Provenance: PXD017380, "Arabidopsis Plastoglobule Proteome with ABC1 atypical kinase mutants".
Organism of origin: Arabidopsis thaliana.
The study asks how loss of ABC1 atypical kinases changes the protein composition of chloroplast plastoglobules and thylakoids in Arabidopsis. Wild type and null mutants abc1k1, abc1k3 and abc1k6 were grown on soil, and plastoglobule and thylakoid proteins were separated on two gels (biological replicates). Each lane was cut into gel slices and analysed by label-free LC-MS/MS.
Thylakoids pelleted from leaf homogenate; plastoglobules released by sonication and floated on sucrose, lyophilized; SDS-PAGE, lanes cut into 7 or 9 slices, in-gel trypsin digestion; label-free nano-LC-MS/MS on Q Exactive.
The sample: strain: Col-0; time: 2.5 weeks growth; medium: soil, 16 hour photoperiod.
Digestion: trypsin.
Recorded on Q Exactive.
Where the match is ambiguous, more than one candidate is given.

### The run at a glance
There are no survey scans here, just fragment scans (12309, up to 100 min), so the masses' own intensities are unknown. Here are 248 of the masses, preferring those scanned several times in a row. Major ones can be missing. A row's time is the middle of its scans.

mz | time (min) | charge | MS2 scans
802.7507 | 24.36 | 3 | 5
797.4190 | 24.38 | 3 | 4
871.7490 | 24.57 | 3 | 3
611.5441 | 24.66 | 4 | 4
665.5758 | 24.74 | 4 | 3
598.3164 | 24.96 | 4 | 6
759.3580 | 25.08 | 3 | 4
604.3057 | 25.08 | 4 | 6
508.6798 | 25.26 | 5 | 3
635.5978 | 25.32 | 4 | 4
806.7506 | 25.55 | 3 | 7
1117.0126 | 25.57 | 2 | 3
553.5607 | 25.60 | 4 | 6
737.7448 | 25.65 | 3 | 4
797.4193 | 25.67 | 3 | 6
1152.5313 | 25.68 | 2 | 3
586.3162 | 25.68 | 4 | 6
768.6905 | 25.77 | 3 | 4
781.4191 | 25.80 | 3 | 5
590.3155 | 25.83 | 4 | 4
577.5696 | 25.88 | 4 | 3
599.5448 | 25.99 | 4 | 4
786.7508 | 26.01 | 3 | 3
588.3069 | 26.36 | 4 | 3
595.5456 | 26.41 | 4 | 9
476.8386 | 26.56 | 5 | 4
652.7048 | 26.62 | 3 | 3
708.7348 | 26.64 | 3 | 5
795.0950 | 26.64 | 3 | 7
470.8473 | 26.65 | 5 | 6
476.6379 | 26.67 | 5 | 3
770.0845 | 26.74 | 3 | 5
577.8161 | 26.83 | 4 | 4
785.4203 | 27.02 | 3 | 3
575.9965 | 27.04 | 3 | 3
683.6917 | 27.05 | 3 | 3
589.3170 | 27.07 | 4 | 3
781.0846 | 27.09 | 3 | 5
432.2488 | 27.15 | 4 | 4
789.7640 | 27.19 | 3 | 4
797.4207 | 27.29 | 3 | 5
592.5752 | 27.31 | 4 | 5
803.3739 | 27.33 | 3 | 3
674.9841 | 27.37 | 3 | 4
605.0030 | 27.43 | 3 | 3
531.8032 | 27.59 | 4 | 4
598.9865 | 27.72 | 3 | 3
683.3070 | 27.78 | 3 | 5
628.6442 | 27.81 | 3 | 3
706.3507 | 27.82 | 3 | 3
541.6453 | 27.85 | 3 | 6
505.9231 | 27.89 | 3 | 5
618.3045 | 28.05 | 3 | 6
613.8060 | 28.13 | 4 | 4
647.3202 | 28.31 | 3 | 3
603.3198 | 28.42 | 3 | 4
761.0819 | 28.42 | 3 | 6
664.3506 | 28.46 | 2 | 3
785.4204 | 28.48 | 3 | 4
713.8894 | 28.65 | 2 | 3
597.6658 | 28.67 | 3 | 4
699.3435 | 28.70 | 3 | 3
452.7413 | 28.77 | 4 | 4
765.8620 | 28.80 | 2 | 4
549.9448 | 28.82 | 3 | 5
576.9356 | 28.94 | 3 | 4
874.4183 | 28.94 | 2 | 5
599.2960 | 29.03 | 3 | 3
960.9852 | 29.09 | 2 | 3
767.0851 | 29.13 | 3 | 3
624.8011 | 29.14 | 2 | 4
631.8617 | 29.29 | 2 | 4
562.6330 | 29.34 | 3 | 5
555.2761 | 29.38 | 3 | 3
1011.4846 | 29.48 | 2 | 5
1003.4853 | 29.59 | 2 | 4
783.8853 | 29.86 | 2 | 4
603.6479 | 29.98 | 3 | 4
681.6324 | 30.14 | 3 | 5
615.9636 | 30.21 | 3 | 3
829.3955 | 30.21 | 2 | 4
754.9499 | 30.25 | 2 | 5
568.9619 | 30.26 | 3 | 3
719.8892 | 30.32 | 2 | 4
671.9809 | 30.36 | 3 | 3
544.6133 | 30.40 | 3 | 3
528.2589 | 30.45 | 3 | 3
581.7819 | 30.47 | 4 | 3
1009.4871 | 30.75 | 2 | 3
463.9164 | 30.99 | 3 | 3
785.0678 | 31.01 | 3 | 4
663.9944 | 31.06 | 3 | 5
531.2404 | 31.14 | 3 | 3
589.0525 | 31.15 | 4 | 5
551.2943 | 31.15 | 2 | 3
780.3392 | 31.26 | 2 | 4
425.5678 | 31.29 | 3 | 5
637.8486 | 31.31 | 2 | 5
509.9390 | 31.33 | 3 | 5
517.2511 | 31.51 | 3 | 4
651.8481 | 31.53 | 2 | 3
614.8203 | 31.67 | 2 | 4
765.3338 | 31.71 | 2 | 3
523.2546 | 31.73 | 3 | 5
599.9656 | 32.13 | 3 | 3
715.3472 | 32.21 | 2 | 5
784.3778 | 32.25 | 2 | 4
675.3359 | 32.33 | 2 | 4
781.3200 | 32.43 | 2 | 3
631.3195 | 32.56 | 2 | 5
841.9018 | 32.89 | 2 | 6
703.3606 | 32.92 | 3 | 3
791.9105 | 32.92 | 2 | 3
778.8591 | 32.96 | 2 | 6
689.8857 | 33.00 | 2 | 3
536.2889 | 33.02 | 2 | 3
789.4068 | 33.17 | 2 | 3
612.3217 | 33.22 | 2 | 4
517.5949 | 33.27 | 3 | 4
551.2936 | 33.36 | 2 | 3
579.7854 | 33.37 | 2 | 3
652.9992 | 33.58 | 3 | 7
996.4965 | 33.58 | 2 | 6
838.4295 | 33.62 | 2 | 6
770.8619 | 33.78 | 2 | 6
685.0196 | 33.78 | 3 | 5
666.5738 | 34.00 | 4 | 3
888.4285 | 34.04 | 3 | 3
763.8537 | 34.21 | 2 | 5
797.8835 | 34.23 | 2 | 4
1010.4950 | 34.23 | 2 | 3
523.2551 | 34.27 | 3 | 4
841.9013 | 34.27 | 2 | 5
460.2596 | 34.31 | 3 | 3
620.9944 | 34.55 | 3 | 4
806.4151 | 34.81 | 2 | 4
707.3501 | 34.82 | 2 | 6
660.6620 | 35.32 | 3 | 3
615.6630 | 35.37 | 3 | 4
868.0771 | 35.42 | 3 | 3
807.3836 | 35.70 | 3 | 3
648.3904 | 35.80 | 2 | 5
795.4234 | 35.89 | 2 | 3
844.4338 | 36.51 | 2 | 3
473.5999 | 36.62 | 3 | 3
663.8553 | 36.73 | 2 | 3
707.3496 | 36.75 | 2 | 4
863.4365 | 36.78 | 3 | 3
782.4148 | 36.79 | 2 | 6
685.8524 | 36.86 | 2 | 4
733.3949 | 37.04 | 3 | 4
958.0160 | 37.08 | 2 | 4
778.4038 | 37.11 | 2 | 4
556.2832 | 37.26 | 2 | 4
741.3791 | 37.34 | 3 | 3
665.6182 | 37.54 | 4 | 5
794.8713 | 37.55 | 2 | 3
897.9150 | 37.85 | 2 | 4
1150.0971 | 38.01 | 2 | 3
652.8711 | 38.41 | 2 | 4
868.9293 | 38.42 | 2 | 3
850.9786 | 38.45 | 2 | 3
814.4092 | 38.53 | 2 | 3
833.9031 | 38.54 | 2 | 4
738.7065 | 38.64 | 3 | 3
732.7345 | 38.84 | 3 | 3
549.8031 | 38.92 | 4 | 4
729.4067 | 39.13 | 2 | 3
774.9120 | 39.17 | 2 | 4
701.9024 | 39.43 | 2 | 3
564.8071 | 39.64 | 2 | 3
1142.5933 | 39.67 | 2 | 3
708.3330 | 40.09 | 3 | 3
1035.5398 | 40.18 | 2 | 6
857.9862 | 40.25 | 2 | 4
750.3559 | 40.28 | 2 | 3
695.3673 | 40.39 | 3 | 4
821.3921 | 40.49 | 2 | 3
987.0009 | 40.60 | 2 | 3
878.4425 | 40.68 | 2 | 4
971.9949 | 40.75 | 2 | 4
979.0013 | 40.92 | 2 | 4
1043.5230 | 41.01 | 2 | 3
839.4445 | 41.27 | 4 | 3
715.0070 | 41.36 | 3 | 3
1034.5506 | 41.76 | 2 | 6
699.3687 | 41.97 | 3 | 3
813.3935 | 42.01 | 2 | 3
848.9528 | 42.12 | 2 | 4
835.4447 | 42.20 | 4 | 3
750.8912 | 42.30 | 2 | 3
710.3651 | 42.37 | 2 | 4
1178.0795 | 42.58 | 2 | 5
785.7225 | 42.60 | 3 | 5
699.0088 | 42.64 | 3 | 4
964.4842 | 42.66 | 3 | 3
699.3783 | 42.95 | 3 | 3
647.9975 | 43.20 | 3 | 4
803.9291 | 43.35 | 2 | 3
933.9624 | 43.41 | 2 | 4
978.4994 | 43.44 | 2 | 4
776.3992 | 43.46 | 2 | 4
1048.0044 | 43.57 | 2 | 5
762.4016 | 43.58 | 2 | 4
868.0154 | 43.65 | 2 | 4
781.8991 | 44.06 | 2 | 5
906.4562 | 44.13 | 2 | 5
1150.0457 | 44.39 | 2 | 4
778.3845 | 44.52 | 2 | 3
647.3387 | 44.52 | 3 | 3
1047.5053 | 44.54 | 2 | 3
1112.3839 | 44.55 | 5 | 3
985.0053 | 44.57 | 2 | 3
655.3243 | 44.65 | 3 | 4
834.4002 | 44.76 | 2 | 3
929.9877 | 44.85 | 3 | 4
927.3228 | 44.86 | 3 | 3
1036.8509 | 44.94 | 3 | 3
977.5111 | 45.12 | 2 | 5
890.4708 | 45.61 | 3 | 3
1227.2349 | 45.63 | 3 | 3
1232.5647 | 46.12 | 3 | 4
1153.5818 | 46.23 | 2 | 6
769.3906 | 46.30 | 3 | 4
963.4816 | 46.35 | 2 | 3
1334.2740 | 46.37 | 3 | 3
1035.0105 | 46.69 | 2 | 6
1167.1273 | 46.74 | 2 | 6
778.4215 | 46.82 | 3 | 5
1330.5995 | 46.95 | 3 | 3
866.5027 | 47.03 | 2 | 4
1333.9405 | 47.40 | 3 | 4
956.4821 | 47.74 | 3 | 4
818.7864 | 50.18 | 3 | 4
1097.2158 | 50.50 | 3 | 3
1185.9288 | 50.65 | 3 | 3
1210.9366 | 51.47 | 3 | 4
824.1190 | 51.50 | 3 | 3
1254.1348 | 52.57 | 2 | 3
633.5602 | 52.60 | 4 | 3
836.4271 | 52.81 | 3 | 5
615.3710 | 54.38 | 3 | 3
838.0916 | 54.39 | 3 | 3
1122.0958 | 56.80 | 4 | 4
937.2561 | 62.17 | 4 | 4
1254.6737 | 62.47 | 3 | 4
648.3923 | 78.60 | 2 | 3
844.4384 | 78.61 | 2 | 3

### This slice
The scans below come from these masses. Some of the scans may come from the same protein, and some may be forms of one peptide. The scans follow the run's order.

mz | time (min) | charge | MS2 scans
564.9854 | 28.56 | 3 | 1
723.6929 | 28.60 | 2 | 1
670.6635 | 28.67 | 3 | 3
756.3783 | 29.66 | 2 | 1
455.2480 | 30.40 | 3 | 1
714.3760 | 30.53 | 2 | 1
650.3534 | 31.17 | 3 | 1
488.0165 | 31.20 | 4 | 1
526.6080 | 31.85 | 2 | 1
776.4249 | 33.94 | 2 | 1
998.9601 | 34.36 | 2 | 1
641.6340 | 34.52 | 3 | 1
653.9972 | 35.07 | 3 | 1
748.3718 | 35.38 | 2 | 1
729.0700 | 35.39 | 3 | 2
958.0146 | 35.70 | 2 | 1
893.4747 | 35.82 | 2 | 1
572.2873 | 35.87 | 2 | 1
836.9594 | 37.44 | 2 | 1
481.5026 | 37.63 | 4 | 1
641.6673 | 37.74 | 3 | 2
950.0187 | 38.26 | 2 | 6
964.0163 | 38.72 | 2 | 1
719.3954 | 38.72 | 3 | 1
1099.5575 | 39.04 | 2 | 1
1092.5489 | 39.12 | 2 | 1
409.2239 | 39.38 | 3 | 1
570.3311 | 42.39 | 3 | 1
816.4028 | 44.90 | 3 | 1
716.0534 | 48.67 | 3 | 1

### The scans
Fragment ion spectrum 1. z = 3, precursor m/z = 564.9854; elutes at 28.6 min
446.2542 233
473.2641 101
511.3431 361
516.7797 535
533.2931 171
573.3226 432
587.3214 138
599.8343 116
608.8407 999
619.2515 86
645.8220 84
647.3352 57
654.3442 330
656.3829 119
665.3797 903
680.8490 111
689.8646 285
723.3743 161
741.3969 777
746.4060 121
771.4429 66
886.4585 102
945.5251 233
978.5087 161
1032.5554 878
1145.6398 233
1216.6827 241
Proposed sequence: SYLIAISGEKK(cam)PAMK - 15%; or SYLIAISGEK(cam)KPAMK - 15%
Source protein: Photosystem I reaction center subunit III, chloroplastic (PSAF, Q9SHE8), if the peptide is right
Labelled peaks under the best match: y8 = 945.5251, y8²⁺ = 473.2641, y9 = 1032.5554, y9²⁺ = 516.7797, y10 = 1145.6398, y10²⁺ = 573.3226, y11 = 1216.6827, y11²⁺ = 608.8407, y12²⁺ = 665.3797, y11-H2O²⁺ = 599.8343, y12-H2O²⁺ = 656.3829

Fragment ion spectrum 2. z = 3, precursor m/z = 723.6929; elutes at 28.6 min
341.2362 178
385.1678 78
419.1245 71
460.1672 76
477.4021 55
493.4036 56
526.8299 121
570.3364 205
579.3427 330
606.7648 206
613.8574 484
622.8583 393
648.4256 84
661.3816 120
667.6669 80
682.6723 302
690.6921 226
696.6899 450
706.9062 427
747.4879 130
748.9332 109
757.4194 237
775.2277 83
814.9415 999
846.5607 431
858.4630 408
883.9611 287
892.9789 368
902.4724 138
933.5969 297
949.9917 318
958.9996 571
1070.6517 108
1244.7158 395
Proposed sequence: ALRPPLVVSHSSPATDSSNM(ox)S - 99%
Source protein: Large ribosomal subunit protein uL30m (At5g55140, A0A178U792)
Labelled peaks: b3 = 341.2362, b6 = 648.4256, b7 = 747.4879, b8 = 846.5607, b9 = 933.5969, b10 = 1070.6517, b11²⁺ = 579.3427, b12 = 1244.7158, b12²⁺ = 622.8583, b14²⁺ = 706.9062, b15²⁺ = 757.4194, b16²⁺ = 814.9415, b17²⁺ = 858.4630, b19²⁺ = 958.9996, b10-H2O²⁺ = 526.8299, b11-H2O²⁺ = 570.3364, b12-H2O²⁺ = 613.8574, b18-H2O²⁺ = 892.9789, b19-H2O²⁺ = 949.9917

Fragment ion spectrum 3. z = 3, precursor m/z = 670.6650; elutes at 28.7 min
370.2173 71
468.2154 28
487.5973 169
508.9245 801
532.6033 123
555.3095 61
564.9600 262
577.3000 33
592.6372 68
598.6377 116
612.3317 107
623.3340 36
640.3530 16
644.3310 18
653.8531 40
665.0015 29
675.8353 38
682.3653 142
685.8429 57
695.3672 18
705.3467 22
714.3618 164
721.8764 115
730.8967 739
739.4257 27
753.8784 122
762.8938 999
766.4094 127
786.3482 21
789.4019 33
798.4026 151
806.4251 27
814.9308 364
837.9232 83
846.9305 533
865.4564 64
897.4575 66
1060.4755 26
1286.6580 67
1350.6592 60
Proposed sequence: SETPAPGM(ox)NGAIEVPRPDR - 99%
Source protein: hypothetical protein (AT9943_LOCUS14073, A0A7G2EYR4)
Labelled peaks: y5 = 640.3530, y6 = 739.4257, y6²⁺ = 370.2173, y10²⁺ = 555.3095, y11²⁺ = 612.3317, y12²⁺ = 685.8429, y13²⁺ = 714.3618, y14²⁺ = 762.8938, y15²⁺ = 798.4026, y16²⁺ = 846.9305, y16³⁺ = 564.9600, y17²⁺ = 897.4575, y17³⁺ = 598.6377, y5-NH3 = 623.3340, y12-CH4SO²⁺ = 653.8531, y13-CH4SO²⁺ = 682.3653, y13-H2O²⁺ = 705.3467, y14-H2O²⁺ = 753.8784, y15-CH4SO²⁺ = 766.4094, y15-H2O²⁺ = 789.4019, y16-CH4SO²⁺ = 814.9308, y16-H2O²⁺ = 837.9232, y17-CH4SO²⁺ = 865.4564, b5-H2O = 468.2154, p-NH3³⁺ = 665.0015

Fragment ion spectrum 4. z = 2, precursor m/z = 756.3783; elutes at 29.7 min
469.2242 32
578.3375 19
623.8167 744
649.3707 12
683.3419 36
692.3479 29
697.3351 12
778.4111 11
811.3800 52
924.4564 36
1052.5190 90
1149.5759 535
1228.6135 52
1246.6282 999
Proposed sequence: AGHPPGAINVEMYR - 99%
Source protein: Rhodanese-like domain-containing protein 14, chloroplastic (At4g27700, Q94A65)
Labelled peaks: y3 = 469.2242, y5 = 697.3351, y6 = 811.3800, y7 = 924.4564, y9 = 1052.5190, y10 = 1149.5759, y11 = 1246.6282, y11²⁺ = 623.8167, y12²⁺ = 692.3479, y11-H2O = 1228.6135, y12-H2O²⁺ = 683.3419

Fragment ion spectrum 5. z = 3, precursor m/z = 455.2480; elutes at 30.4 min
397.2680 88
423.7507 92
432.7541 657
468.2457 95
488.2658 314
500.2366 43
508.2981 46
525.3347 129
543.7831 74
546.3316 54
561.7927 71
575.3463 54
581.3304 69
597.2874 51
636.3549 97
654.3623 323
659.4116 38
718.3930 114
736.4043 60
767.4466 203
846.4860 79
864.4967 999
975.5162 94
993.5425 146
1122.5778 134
Proposed sequence: AGLEEPLEQIHK - 90%
Source protein: Small ribosomal subunit protein uS10z/uS10x (RPS20A, P49200)
Labelled peaks: y5 = 654.3623, y6 = 767.4466, y7 = 864.4967, y7²⁺ = 432.7541, y8 = 993.5425, y9 = 1122.5778, y9²⁺ = 561.7927, b5 = 500.2366, b6 = 597.2874, y5-H2O = 636.3549, y7-H2O = 846.4860, y7-H2O²⁺ = 423.7507, y8-H2O = 975.5162, y8-H2O²⁺ = 488.2658, int PLEQ = 468.2457, int PLEQI = 581.3304, int PLEQIH = 718.3930

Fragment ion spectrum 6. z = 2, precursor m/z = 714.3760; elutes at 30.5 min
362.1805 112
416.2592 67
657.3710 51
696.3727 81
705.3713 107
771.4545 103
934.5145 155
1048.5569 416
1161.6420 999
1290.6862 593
Proposed sequence: HELNYNQIALGR - 99%
Source protein: NAD(P)H-quinone oxidoreductase subunit I, chloroplastic (ndhI, P56755)
Labelled peaks: y4 = 416.2592, y7 = 771.4545, y8 = 934.5145, y9 = 1048.5569, y10 = 1161.6420, y11 = 1290.6862, b3-H2O = 362.1805, p-H2O²⁺ = 705.3713

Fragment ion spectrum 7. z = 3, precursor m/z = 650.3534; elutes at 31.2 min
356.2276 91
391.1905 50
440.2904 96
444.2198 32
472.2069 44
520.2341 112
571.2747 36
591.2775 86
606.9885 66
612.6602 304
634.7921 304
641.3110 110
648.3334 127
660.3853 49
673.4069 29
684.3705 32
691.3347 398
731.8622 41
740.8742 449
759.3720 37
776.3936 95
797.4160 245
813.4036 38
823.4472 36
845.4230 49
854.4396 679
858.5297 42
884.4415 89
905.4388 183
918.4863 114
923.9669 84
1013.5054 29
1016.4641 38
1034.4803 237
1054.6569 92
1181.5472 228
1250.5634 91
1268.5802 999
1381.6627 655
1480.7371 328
Proposed sequence: IKNIVISFEEQKEESR - 99%
Source protein: Small ribosomal subunit protein uS15c (rps15, P56805)
Labelled peaks: y3 = 391.1905, y4 = 520.2341, y5 = 648.3334, y6 = 776.3936, y7 = 905.4388, y8 = 1034.4803, y9 = 1181.5472, y9²⁺ = 591.2775, y10 = 1268.5802, y10²⁺ = 634.7921, y11 = 1381.6627, y11²⁺ = 691.3347, y12 = 1480.7371, y12²⁺ = 740.8742, y13²⁺ = 797.4160, y14²⁺ = 854.4396, y15²⁺ = 918.4863, y15³⁺ = 612.6602, b3 = 356.2276, y6-NH3 = 759.3720, y7-H2O²⁺ = 444.2198, y8-H2O = 1016.4641, y10-H2O = 1250.5634, y12-H2O²⁺ = 731.8622, y14-H2O²⁺ = 845.4230, int NIVI = 440.2904

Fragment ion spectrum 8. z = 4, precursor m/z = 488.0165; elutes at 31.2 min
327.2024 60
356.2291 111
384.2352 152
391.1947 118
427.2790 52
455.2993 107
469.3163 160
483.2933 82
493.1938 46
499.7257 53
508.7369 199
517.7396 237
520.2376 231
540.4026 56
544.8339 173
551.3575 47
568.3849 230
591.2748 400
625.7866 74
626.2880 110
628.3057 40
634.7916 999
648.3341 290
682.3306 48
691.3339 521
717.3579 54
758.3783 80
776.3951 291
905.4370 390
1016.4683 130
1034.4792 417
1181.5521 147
Same neutral mass as scan 7, in a different charge state and at about the same time. The peaks in common include scan 7's y5, y6, y7, y8, y9, y9²⁺, y10²⁺ and y11²⁺.
Proposed sequence: IKNIVISFEEQKEESR - 99%
Source protein: Small ribosomal subunit protein uS15c (rps15, P56805)
Labelled peaks: y3 = 391.1947, y4 = 520.2376, y5 = 648.3341, y6 = 776.3951, y7 = 905.4370, y8 = 1034.4792, y8²⁺ = 517.7396, y9 = 1181.5521, y9²⁺ = 591.2748, y10²⁺ = 634.7916, y11²⁺ = 691.3339, b3 = 356.2291, b4 = 469.3163, b5 = 568.3849, y6-H2O = 758.3783, y8-H2O = 1016.4683, y8-H2O²⁺ = 508.7369, y10-H2O²⁺ = 625.7866, y10-NH3²⁺ = 626.2880, y11-H2O²⁺ = 682.3306, b5-NH3 = 551.3575, int NIV = 327.2024, int KNIV = 455.2993, int SFEE = 493.1938

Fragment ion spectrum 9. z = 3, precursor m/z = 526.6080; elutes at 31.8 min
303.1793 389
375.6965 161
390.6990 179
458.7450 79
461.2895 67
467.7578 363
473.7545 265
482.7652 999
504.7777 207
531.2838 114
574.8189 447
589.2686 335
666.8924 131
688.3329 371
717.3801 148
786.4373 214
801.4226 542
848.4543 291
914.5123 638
Proposed sequence: GSDGLPHLIVNGDQR - 99%
Source protein: Photosystem I reaction center subunit III, chloroplastic (PSAF, Q9SHE8)
Labelled peaks: y2 = 303.1793, y5 = 589.2686, y6 = 688.3329, y7 = 801.4226, y8 = 914.5123, y10²⁺ = 574.8189, y13²⁺ = 717.3801, int LPHL = 461.2895

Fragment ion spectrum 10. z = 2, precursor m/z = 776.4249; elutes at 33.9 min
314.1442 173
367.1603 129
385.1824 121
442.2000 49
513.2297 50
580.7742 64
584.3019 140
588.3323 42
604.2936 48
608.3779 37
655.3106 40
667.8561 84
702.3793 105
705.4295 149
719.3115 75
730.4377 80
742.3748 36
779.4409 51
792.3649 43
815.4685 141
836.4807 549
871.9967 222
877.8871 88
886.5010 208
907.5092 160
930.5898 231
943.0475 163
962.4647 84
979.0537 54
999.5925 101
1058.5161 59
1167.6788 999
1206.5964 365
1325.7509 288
Proposed sequence: PESAPALALNAQIEK - 99%
Source protein: Photosystem I reaction center subunit III, chloroplastic (PSAF, Q9SHE8)
Labelled peaks: y5 = 588.3323, y6 = 702.3793, y7 = 815.4685, y8 = 886.5010, y9 = 999.5925, y11 = 1167.6788, y13 = 1325.7509, b4-H2O = 367.1603

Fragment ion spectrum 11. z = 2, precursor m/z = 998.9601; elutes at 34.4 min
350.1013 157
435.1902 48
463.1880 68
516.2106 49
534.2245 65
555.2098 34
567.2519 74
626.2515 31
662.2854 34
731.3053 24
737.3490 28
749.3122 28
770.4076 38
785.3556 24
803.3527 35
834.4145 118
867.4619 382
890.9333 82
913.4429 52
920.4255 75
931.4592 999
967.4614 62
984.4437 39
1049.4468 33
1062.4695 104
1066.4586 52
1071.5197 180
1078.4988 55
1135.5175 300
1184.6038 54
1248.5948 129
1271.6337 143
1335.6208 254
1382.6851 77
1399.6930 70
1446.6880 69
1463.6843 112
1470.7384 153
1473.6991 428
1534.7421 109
Proposed sequence: M(ox)SDLAQSLGM(diox)PPGLSEGMK - 30%; or M(ox)SDLAQSLGMPPGLSEGM(diox)K - 10%
Source protein: Nucleoid-associated protein At2g24020, chloroplastic (STIC2, O82230), if the peptide is right
Labelled peaks under the best match: y10 = 1078.4988, y11 = 1135.5175, y12 = 1248.5948, y13 = 1335.6208, y14 = 1463.6843, y15 = 1534.7421, b3 = 350.1013, b4 = 463.1880, b5 = 534.2245, b6 = 662.2854, b7 = 749.3122, b14 = 1446.6880, b5-H2O = 516.2106, b7-H2O = 731.3053, a4 = 435.1902

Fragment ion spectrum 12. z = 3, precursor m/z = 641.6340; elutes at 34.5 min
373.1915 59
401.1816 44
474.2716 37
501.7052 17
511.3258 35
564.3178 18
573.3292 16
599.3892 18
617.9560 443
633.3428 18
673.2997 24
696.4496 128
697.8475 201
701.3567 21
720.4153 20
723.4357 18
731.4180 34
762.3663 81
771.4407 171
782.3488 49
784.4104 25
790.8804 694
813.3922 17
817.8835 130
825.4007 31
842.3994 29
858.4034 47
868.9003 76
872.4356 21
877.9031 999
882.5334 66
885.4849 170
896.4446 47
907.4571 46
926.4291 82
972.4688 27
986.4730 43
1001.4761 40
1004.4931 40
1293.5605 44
Proposed sequence: APC(pam)GEGTNTWDRFELR - 40%
Source protein: Small ribosomal subunit protein uS10z/uS10x (RPS20A, P49200) (or a close relative), if the peptide is right
Labelled peaks: y4 = 564.3178, y5 = 720.4153, y11²⁺ = 697.8475, y12²⁺ = 762.3663, y13²⁺ = 790.8804, y14²⁺ = 877.9031, y15²⁺ = 926.4291, y15³⁺ = 617.9560, y7-NH3 = 1004.4931, y14-H2O²⁺ = 868.9003

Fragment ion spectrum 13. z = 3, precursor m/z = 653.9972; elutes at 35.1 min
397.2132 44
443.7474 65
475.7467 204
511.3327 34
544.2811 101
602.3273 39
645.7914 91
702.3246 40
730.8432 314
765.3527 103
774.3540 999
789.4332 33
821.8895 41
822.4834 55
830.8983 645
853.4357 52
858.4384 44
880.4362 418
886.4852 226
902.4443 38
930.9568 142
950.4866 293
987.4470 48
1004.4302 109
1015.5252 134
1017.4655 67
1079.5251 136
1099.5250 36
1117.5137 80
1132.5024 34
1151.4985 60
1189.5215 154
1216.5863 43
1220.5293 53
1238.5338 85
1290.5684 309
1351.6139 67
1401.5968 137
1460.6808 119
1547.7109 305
Proposed sequence: VTVISGLTGDDRSDFSYK - 99%
Source protein: F14L17.11 protein (F14L17.11, Q9M9S8)
Labelled peaks: y3 = 397.2132, y4 = 544.2811, y7 = 902.4443, y8 = 1017.4655, y9 = 1132.5024, y10 = 1189.5215, y11 = 1290.5684, y11²⁺ = 645.7914, y12²⁺ = 702.3246, y13 = 1460.6808, y13²⁺ = 730.8432, y14 = 1547.7109, y14²⁺ = 774.3540, y15²⁺ = 830.8983, y16²⁺ = 880.4362, y17²⁺ = 930.9568, y14-H2O²⁺ = 765.3527, y15-H2O²⁺ = 821.8895

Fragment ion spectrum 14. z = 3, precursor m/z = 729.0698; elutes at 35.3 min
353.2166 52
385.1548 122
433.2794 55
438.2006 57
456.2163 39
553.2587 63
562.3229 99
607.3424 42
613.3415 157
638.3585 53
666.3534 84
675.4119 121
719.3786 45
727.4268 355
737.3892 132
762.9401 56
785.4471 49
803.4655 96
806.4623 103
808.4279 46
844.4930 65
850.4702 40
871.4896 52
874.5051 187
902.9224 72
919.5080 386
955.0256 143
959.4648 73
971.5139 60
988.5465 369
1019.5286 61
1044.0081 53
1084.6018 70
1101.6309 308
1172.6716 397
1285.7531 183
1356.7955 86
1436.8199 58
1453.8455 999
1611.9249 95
Proposed sequence: LYAPESAPALALNAQIEK(cam)TK - 65%; or LYAPESAPALALNAQIEKTK(cam) - 5%
Source protein: Photosystem I reaction center subunit III, chloroplastic (PSAF, Q9SHE8), if the peptide is right
Labelled peaks under the best match: y3 = 433.2794, y4 = 562.3229, y5 = 675.4119, y6 = 803.4655, y7 = 874.5051, y8 = 988.5465, y9 = 1101.6309, y10 = 1172.6716, y11 = 1285.7531, y12 = 1356.7955, y13 = 1453.8455, y13²⁺ = 727.4268, y14²⁺ = 762.9401, y15 = 1611.9249, y15²⁺ = 806.4623, y17²⁺ = 919.5080, y17³⁺ = 613.3415, y18²⁺ = 955.0256, y8-NH3 = 971.5139, y9-NH3 = 1084.6018, y13-NH3 = 1436.8199

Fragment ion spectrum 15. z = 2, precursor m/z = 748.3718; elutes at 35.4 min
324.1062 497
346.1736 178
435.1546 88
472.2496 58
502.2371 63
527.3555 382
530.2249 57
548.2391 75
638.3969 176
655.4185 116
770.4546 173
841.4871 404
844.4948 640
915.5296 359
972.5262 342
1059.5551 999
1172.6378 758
Proposed sequence: YC(cam)LSMADQPAVLK - 99%
Source protein: F14L17.11 protein (F14L17.11, Q9M9S8)
Labelled peaks: y5 = 527.3555, y6 = 655.4185, y7 = 770.4546, y8 = 841.4871, y9 = 972.5262, y10 = 1059.5551, y11 = 1172.6378, b2 = 324.1062, y6-NH3 = 638.3969

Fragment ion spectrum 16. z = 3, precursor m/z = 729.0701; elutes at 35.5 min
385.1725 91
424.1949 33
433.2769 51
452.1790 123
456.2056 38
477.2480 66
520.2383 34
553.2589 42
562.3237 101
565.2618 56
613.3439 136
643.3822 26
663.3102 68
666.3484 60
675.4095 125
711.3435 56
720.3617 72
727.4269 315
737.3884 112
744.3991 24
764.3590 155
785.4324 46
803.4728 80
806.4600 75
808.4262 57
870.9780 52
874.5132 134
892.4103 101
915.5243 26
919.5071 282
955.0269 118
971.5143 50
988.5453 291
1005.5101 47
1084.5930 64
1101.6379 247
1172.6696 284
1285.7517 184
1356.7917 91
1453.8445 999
Proposed sequence: LYAPESAPALALNAQIEK(cam)TK - 65%; or LYAPESAPALALNAQIEKTK(cam) - 5%
Source protein: Photosystem I reaction center subunit III, chloroplastic (PSAF, Q9SHE8), if the peptide is right
Labelled peaks under the best match: y3 = 433.2769, y4 = 562.3237, y5 = 675.4095, y6 = 803.4728, y7 = 874.5132, y8 = 988.5453, y9 = 1101.6379, y10 = 1172.6696, y11 = 1285.7517, y11²⁺ = 643.3822, y12 = 1356.7917, y13 = 1453.8445, y13²⁺ = 727.4269, y15²⁺ = 806.4600, y16²⁺ = 870.9780, y17²⁺ = 919.5071, y17³⁺ = 613.3439, y18²⁺ = 955.0269, y8-NH3 = 971.5143, y9-NH3 = 1084.5930, int APES = 385.1725

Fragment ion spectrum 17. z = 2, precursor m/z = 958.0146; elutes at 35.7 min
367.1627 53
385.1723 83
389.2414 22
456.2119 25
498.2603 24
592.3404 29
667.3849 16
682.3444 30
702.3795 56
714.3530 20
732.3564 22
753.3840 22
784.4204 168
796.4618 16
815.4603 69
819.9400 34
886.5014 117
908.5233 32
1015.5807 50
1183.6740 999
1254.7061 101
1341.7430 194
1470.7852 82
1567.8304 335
Proposed sequence: LYAPESAP(ox)ALALNAQIEK - 45%
Source protein: Photosystem I reaction center subunit III, chloroplastic (PSAF, Q9SHE8), if the peptide is right
Labelled peaks: y3 = 389.2414, y6 = 702.3795, y7 = 815.4603, y8 = 886.5014, y11 = 1183.6740, y11²⁺ = 592.3404, y12 = 1254.7061, y13 = 1341.7430, y14 = 1470.7852, y15 = 1567.8304, y15²⁺ = 784.4204, y16²⁺ = 819.9400, b7 = 732.3564, b7-H2O = 714.3530, int APES = 385.1723

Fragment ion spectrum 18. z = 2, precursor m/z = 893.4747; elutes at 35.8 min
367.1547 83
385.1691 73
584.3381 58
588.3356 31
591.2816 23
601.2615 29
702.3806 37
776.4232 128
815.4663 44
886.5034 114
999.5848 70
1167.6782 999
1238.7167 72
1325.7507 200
Relative to scan 10, this peptide measures about 234.10 Da heavier. Recurring here: scan 10's y5, y6, y7, y8, y9, y11 and y13.
Proposed sequence: YAPESAPALALNAQIEK - 99%
Source protein: Photosystem I reaction center subunit III, chloroplastic (PSAF, Q9SHE8)
Labelled peaks: y5 = 588.3356, y6 = 702.3806, y7 = 815.4663, y8 = 886.5034, y9 = 999.5848, y11 = 1167.6782, y11²⁺ = 584.3381, y12 = 1238.7167, y13 = 1325.7507, y15²⁺ = 776.4232, b6-H2O = 601.2615

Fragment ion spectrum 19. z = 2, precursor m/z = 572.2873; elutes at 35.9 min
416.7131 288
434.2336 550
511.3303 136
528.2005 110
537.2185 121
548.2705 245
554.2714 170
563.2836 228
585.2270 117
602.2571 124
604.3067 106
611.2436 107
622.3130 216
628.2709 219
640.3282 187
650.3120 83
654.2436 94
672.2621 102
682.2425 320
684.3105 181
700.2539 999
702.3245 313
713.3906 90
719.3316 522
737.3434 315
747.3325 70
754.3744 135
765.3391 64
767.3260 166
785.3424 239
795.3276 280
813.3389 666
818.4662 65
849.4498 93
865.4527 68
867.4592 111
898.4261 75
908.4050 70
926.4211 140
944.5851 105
Proposed sequence: EFLNGDLIAK, carrying an aluminium ion in place of three protons (+23.958 Da) at an undetermined site - 90%
Source protein: Photosystem I reaction center subunit III, chloroplastic (PSAF, Q9SHE8)
Labelled peaks: y6 = 640.3282, y7 = 754.3744, y8 = 867.4592, y8²⁺ = 434.2336, b6 = 700.2539, b7 = 813.3389, b8 = 926.4211, y6-H2O = 622.3130, y7-NH3 = 737.3434, y8-H2O = 849.4498, b6-H2O = 682.2425, b7-H2O = 795.3276, b8-H2O = 908.4050, a6 = 672.2621, a7 = 785.3424, a8 = 898.4261, p-H2O²⁺ = 563.2836

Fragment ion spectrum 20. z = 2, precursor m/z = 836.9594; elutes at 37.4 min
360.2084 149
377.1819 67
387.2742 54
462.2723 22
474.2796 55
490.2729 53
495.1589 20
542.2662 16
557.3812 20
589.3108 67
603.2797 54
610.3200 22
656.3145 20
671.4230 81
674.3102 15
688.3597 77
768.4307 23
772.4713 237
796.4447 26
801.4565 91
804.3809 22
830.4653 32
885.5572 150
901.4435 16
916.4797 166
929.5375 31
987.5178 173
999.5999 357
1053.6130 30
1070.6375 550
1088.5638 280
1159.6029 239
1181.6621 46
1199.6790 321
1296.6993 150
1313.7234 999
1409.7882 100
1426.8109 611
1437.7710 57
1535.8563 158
Proposed sequence: M(ox)VLNEANLTNAVLVR - 99%
Source protein: Thylakoid lumenal protein TL20.3, chloroplastic (TL20.3, Q8H1Q1)
Labelled peaks: y3 = 387.2742, y5 = 557.3812, y6 = 671.4230, y7 = 772.4713, y8 = 885.5572, y9 = 999.5999, y10 = 1070.6375, y11 = 1199.6790, y12 = 1313.7234, y13 = 1426.8109, b5 = 603.2797, b8 = 901.4435, y10-NH3 = 1053.6130, y11-H2O = 1181.6621, y12-NH3 = 1296.6993, y13-NH3 = 1409.7882, b6-CH4SO = 610.3200, b6-H2O = 656.3145

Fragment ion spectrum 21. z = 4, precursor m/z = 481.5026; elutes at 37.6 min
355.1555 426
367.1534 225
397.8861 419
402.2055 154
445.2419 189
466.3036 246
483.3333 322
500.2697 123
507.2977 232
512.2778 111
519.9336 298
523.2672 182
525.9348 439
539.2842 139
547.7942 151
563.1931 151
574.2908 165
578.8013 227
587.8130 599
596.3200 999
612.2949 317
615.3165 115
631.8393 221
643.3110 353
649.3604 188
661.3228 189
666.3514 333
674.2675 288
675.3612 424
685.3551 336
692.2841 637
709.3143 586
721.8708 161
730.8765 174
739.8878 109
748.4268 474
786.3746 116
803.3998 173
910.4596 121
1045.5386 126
Proposed sequence: LYAPESAPALALNAQIEK and an aluminium ion in place of three protons (+23.958 Da), position not fixed by the fragments - 40%
Source protein: Photosystem I reaction center subunit III, chloroplastic (PSAF, Q9SHE8), if the peptide is right
Labelled peaks: y5 = 612.2949, y8 = 910.4596, y9²⁺ = 512.2778, y10²⁺ = 547.7942, y11²⁺ = 596.3200, y12²⁺ = 631.8393, y13²⁺ = 675.3612, y14²⁺ = 739.8878, b4 = 445.2419, b5 = 574.2908, b6 = 661.3228, y6-NH3 = 709.3143, y6-NH3²⁺ = 355.1555, y10-NH3²⁺ = 539.2842, y11-NH3²⁺ = 587.8130, y13-H2O²⁺ = 666.3514, y14-H2O²⁺ = 730.8765, b6-H2O = 643.3110, int PALAL = 466.3036

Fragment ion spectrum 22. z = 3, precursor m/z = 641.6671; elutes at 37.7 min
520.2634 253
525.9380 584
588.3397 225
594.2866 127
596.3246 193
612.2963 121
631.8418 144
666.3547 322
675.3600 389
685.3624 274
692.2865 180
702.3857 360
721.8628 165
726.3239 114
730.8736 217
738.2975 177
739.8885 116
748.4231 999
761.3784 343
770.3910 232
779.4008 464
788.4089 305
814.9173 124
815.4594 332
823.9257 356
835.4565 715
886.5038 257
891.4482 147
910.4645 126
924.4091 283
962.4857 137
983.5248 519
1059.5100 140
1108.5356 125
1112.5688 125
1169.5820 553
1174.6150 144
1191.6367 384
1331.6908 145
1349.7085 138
Proposed sequence: no reliable match

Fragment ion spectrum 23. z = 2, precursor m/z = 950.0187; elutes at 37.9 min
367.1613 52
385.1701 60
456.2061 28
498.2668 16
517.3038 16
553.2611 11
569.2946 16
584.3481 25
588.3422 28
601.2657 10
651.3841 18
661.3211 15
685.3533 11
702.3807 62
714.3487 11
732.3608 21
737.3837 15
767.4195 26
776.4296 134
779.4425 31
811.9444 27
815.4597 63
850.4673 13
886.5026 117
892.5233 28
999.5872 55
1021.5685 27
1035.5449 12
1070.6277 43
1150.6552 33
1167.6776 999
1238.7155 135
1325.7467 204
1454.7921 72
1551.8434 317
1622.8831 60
Compared with scan 18, this peptide measures about 113.09 Da heavier. Recurring here: that scan's y7, y8, y9, y11, y11²⁺, y12, y13 and y15²⁺.
Proposed sequence: LYAPESAPALALNAQIEK - 99%
Source protein: Photosystem I reaction center subunit III, chloroplastic (PSAF, Q9SHE8)
Labelled peaks: y4 = 517.3038, y5 = 588.3422, y6 = 702.3807, y7 = 815.4597, y8 = 886.5026, y9 = 999.5872, y10 = 1070.6277, y11 = 1167.6776, y11²⁺ = 584.3481, y12 = 1238.7155, y13 = 1325.7467, y14 = 1454.7921, y15 = 1551.8434, y15²⁺ = 776.4296, y16 = 1622.8831, y16²⁺ = 811.9444, b6 = 661.3211, b7 = 732.3608, y6-NH3 = 685.3533, y11-NH3 = 1150.6552, y15-H2O²⁺ = 767.4195, b7-H2O = 714.3487, int APES = 385.1701, int PESAPA = 553.2611

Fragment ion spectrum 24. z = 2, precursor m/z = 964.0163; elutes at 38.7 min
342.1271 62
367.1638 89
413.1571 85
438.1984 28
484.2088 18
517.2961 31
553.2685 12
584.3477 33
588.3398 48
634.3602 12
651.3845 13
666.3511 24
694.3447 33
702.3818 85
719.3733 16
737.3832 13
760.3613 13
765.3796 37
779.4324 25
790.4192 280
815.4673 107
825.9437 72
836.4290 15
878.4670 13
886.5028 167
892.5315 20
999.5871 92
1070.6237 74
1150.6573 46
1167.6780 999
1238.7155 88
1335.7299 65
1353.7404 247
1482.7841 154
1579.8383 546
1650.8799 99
Compared with scan 23, the neutral mass is about 28.00 Da heavier. Recurring here: that scan's y6, y7, y8, y9, y10, y11, y11²⁺ and y12. Shifted by that mass, divided by the ion's charge: scan 23's b7 to 760.3613, y13 to 1353.7404, y14 to 1482.7841, y15 to 1579.8383, y15²⁺ to 790.4192.
Proposed sequence: LYAPES(fo)APALALNAQIEK - 90%
Source protein: Photosystem I reaction center subunit III, chloroplastic (PSAF, Q9SHE8)
Labelled peaks: y4 = 517.2961, y5 = 588.3398, y6 = 702.3818, y7 = 815.4673, y8 = 886.5028, y9 = 999.5871, y10 = 1070.6237, y11 = 1167.6780, y11²⁺ = 584.3477, y12 = 1238.7155, y13 = 1353.7404, y14 = 1482.7841, y15 = 1579.8383, y15²⁺ = 790.4192, y16 = 1650.8799, y16²⁺ = 825.9437, b7 = 760.3613, y11-NH3 = 1150.6573, y13-H2O = 1335.7299

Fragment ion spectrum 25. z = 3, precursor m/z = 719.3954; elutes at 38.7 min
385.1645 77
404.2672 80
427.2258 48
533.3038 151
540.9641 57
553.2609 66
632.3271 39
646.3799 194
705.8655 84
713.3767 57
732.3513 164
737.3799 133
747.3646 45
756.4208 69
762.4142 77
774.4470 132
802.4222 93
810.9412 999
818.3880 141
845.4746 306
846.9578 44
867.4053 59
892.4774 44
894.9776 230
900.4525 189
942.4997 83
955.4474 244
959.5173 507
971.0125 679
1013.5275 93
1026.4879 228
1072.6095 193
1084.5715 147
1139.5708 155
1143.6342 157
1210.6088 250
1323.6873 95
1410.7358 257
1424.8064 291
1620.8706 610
Proposed sequence: LYAPESAPALALNAQIEK(fo)TK - 40%
Source protein: Photosystem I reaction center subunit III, chloroplastic (PSAF, Q9SHE8), if the peptide is right
Labelled peaks: y5 = 646.3799, y6 = 774.4470, y7 = 845.4746, y8 = 959.5173, y9 = 1072.6095, y10 = 1143.6342, y13 = 1424.8064, b7 = 732.3513, b9 = 900.4525, b10 = 1013.5275, b11 = 1084.5715, y6-H2O = 756.4208, y8-NH3 = 942.4997, b4-H2O = 427.2258, p-H2O³⁺ = 713.3767, int PESAPA = 553.2609

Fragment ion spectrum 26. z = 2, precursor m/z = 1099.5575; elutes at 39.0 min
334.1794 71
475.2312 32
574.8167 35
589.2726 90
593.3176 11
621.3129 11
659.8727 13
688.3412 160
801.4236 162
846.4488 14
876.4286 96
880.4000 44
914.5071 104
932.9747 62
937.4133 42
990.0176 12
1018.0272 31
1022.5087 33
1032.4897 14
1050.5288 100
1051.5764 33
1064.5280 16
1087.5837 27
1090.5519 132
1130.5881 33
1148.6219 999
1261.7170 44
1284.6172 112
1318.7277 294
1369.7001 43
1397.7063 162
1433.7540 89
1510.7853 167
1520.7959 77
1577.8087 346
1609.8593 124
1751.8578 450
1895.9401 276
Relative to scan 9, the neutral mass is about 620.30 Da heavier. Shared peaks include that scan's y5, y6, y7, y8 and y10²⁺.
Proposed sequence: YGLLC(pam)GSDGLPHLIVNGDQR - 90%
Source protein: Photosystem I reaction center subunit III, chloroplastic (PSAF, Q9SHE8)
Labelled peaks: y4 = 475.2312, y5 = 589.2726, y6 = 688.3412, y7 = 801.4236, y8 = 914.5071, y9 = 1051.5764, y10 = 1148.6219, y10²⁺ = 574.8167, y11 = 1261.7170, y12 = 1318.7277, y12²⁺ = 659.8727, y13 = 1433.7540, y14 = 1520.7959, y15 = 1577.8087, y16 = 1751.8578, y16²⁺ = 876.4286, y17²⁺ = 932.9747, y19²⁺ = 1018.0272, b3 = 334.1794, b5 = 621.3129, b8 = 880.4000, b9 = 937.4133, b12 = 1284.6172, b13 = 1397.7063, b14 = 1510.7853, b15 = 1609.8593, b18 = 1895.9401, b10-H2O = 1032.4897, a5 = 593.3176, a13 = 1369.7001, p-H2O²⁺ = 1090.5519

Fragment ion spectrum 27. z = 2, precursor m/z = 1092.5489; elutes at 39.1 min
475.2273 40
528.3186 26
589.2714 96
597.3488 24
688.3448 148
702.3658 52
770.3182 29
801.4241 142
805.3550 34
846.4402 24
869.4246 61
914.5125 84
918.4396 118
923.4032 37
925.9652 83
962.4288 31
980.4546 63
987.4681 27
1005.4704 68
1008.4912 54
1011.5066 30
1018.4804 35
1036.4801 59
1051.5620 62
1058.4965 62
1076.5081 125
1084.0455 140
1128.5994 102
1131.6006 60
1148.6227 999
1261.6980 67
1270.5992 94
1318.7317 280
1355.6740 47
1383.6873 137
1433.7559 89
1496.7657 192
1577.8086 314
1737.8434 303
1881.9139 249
Against scan 26, this peptide measures about 14.02 Da lighter. Shared peaks include scan 26's y7, y8, y9, y10, y11, y12, y13 and y15. Moved by the same mass: scan 26's b9 to 923.4032, b12 to 1270.5992, b13 to 1383.6873, b14 to 1496.7657, b18 to 1881.9139.
Proposed sequence: YGLLC(cam)GSDGLPHLIVNGDQR - 99%
Source protein: Photosystem I reaction center subunit III, chloroplastic (PSAF, Q9SHE8)
Labelled peaks: y4 = 475.2273, y5 = 589.2714, y6 = 688.3448, y7 = 801.4241, y8 = 914.5125, y9 = 1051.5620, y10 = 1148.6227, y11 = 1261.6980, y12 = 1318.7317, y13 = 1433.7559, y15 = 1577.8086, y16 = 1737.8434, y16²⁺ = 869.4246, y17²⁺ = 925.9652, b9 = 923.4032, b10 = 1036.4801, b12 = 1270.5992, b13 = 1383.6873, b14 = 1496.7657, b18 = 1881.9139, y10-NH3 = 1131.6006, b10-H2O = 1018.4804, b16-H2O²⁺ = 846.4402, a10 = 1008.4912, p-NH3²⁺ = 1084.0455

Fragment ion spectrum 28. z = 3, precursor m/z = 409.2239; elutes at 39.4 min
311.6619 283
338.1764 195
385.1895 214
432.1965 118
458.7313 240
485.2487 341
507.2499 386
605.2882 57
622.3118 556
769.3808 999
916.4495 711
Proposed sequence: VLPFFHFYR - 99%
Source protein: Thioredoxin-like 2-2, chloroplastic (At4g29670, Q8LCT3)
Labelled peaks: y2 = 338.1764, y3 = 485.2487, y4 = 622.3118, y4²⁺ = 311.6619, y5 = 769.3808, y5²⁺ = 385.1895, y6 = 916.4495, y6²⁺ = 458.7313, y7²⁺ = 507.2499, y4-NH3 = 605.2882

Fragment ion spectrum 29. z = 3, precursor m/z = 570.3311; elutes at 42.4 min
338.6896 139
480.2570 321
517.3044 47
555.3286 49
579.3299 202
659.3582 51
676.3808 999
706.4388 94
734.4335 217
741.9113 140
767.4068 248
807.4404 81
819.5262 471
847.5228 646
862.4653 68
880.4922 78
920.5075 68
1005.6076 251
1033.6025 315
Proposed sequence: IIFRGFIWPVAAYR - 90%
Source protein: Photosystem I reaction center subunit III, chloroplastic (PSAF, Q9SHE8)
Labelled peaks: y4 = 480.2570, y5 = 579.3299, y6 = 676.3808, y6²⁺ = 338.6896, y7 = 862.4653, y12²⁺ = 741.9113, b6 = 734.4335, b7 = 847.5228, b8 = 1033.6025, b8²⁺ = 517.3044, y6-NH3 = 659.3582, a6 = 706.4388, a7 = 819.5262, a8 = 1005.6076

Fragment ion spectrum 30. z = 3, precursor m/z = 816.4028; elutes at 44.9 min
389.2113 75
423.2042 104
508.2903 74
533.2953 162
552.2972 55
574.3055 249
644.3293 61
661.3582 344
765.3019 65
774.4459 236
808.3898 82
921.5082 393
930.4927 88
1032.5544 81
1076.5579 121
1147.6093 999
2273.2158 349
Proposed sequence: AFFGIFSGTEENPEFIQSVEAK - 90%
Source protein: Rhodanese-like domain-containing protein 14, chloroplastic (At4g27700, Q94A65)
Labelled peaks: y5 = 533.2953, y6 = 661.3582, y7 = 774.4459, y8 = 921.5082, y10 = 1147.6093, y10²⁺ = 574.3055, b4 = 423.2042, y6-NH3 = 644.3293

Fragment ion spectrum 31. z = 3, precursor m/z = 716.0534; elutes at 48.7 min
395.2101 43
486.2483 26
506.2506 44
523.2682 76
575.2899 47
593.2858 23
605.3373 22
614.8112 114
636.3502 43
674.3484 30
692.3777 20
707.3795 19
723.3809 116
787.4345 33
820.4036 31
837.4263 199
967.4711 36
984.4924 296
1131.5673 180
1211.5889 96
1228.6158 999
Proposed sequence: VISIASYALPFFNSLQYGR - 90%
Source protein: Protein TIC 20-II, chloroplastic (TIC20-II, O82251)
Labelled peaks: y3 = 395.2101, y4 = 523.2682, y5 = 636.3502, y6 = 723.3809, y7 = 837.4263, y8 = 984.4924, y9 = 1131.5673, y10 = 1228.6158, y10²⁺ = 614.8112, y7-NH3 = 820.4036, y8-NH3 = 967.4711, y10-NH3 = 1211.5889, b8-H2O = 787.4345

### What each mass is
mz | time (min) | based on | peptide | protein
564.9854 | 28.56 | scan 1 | SYLIAISGEKK(cam)PAMK (only a guess) | PSAF, if the peptide is right
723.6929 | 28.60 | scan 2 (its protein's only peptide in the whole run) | ALRPPLVVSHSSPATDSSNM(ox)S | Large ribosomal subunit protein uL30m (A0A178U792) (rests on one peptide)
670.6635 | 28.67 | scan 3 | SETPAPGM(ox)NGAIEVPRPDR | hypothetical protein (A0A7G2EYR4)
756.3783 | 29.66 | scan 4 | AGHPPGAINVEMYR | At4g27700
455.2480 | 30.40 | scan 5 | AGLEEPLEQIHK | RPS20A
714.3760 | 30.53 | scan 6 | HELNYNQIALGR | ndhI
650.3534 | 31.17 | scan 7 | IKNIVISFEEQKEESR | rps15
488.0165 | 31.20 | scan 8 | IKNIVISFEEQKEESR | rps15
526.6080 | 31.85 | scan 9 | GSDGLPHLIVNGDQR | PSAF
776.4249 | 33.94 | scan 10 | PESAPALALNAQIEK | PSAF
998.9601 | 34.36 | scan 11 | M(ox)SDLAQSLGM(diox)PPGLSEGMK (only a guess) | STIC2, if the peptide is right
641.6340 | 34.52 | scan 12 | APC(pam)GEGTNTWDRFELR (only a guess) | RPS20A (or a close relative), if the peptide is right
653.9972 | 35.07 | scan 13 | VTVISGLTGDDRSDFSYK | F14L17.11
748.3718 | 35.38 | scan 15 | YC(cam)LSMADQPAVLK | F14L17.11
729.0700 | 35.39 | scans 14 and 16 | LYAPESAPALALNAQIEK(cam)TK (uncertain) | PSAF, if the peptide is right
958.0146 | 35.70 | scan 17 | LYAPESAP(ox)ALALNAQIEK (only a guess) | PSAF, if the peptide is right
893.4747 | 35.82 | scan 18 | YAPESAPALALNAQIEK | PSAF
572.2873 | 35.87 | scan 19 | EFLNGDLIAK plus an aluminium ion in place of three protons (+23.958 Da), site not determined | PSAF
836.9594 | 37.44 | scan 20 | M(ox)VLNEANLTNAVLVR | TL20.3
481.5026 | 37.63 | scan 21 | LYAPESAPALALNAQIEK + an aluminium ion in place of three protons (+23.958 Da) (site open) (only a guess) | PSAF, if the peptide is right
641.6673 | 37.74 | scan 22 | not assigned | -
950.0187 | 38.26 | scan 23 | LYAPESAPALALNAQIEK | PSAF
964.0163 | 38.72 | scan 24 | LYAPES(fo)APALALNAQIEK | PSAF
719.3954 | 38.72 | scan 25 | LYAPESAPALALNAQIEK(fo)TK (only a guess) | PSAF, if the peptide is right
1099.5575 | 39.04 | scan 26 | YGLLC(pam)GSDGLPHLIVNGDQR | PSAF
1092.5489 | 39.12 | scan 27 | YGLLC(cam)GSDGLPHLIVNGDQR | PSAF
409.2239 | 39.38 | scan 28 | VLPFFHFYR | At4g29670
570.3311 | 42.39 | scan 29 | IIFRGFIWPVAAYR | PSAF
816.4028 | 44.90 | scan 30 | AFFGIFSGTEENPEFIQSVEAK | At4g27700
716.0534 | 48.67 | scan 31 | VISIASYALPFFNSLQYGR | TIC20-II

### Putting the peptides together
- Scans 4 and 30: 2 peptides of Rhodanese-like domain-containing protein 14, chloroplastic (At4g27700, Q94A65). These scans cover residues 104-117 and 134-155 of its 224 residues.
- Scans 9, 10, 18, 19, 23, 24, 26, 27 and 29: 7 peptides of Photosystem I reaction center subunit III, chloroplastic (PSAF, Q9SHE8). These scans cover residues 98-115, 126-145 and 196-219 of its 221 residues. Scans 1, 14, 16, 17, 21 and 25 may belong here too.
- Scans 13 and 15: 2 peptides of F14L17.11 protein (F14L17.11, Q9M9S8). These scans cover residues 353-370 and 412-424 of its 431 residues.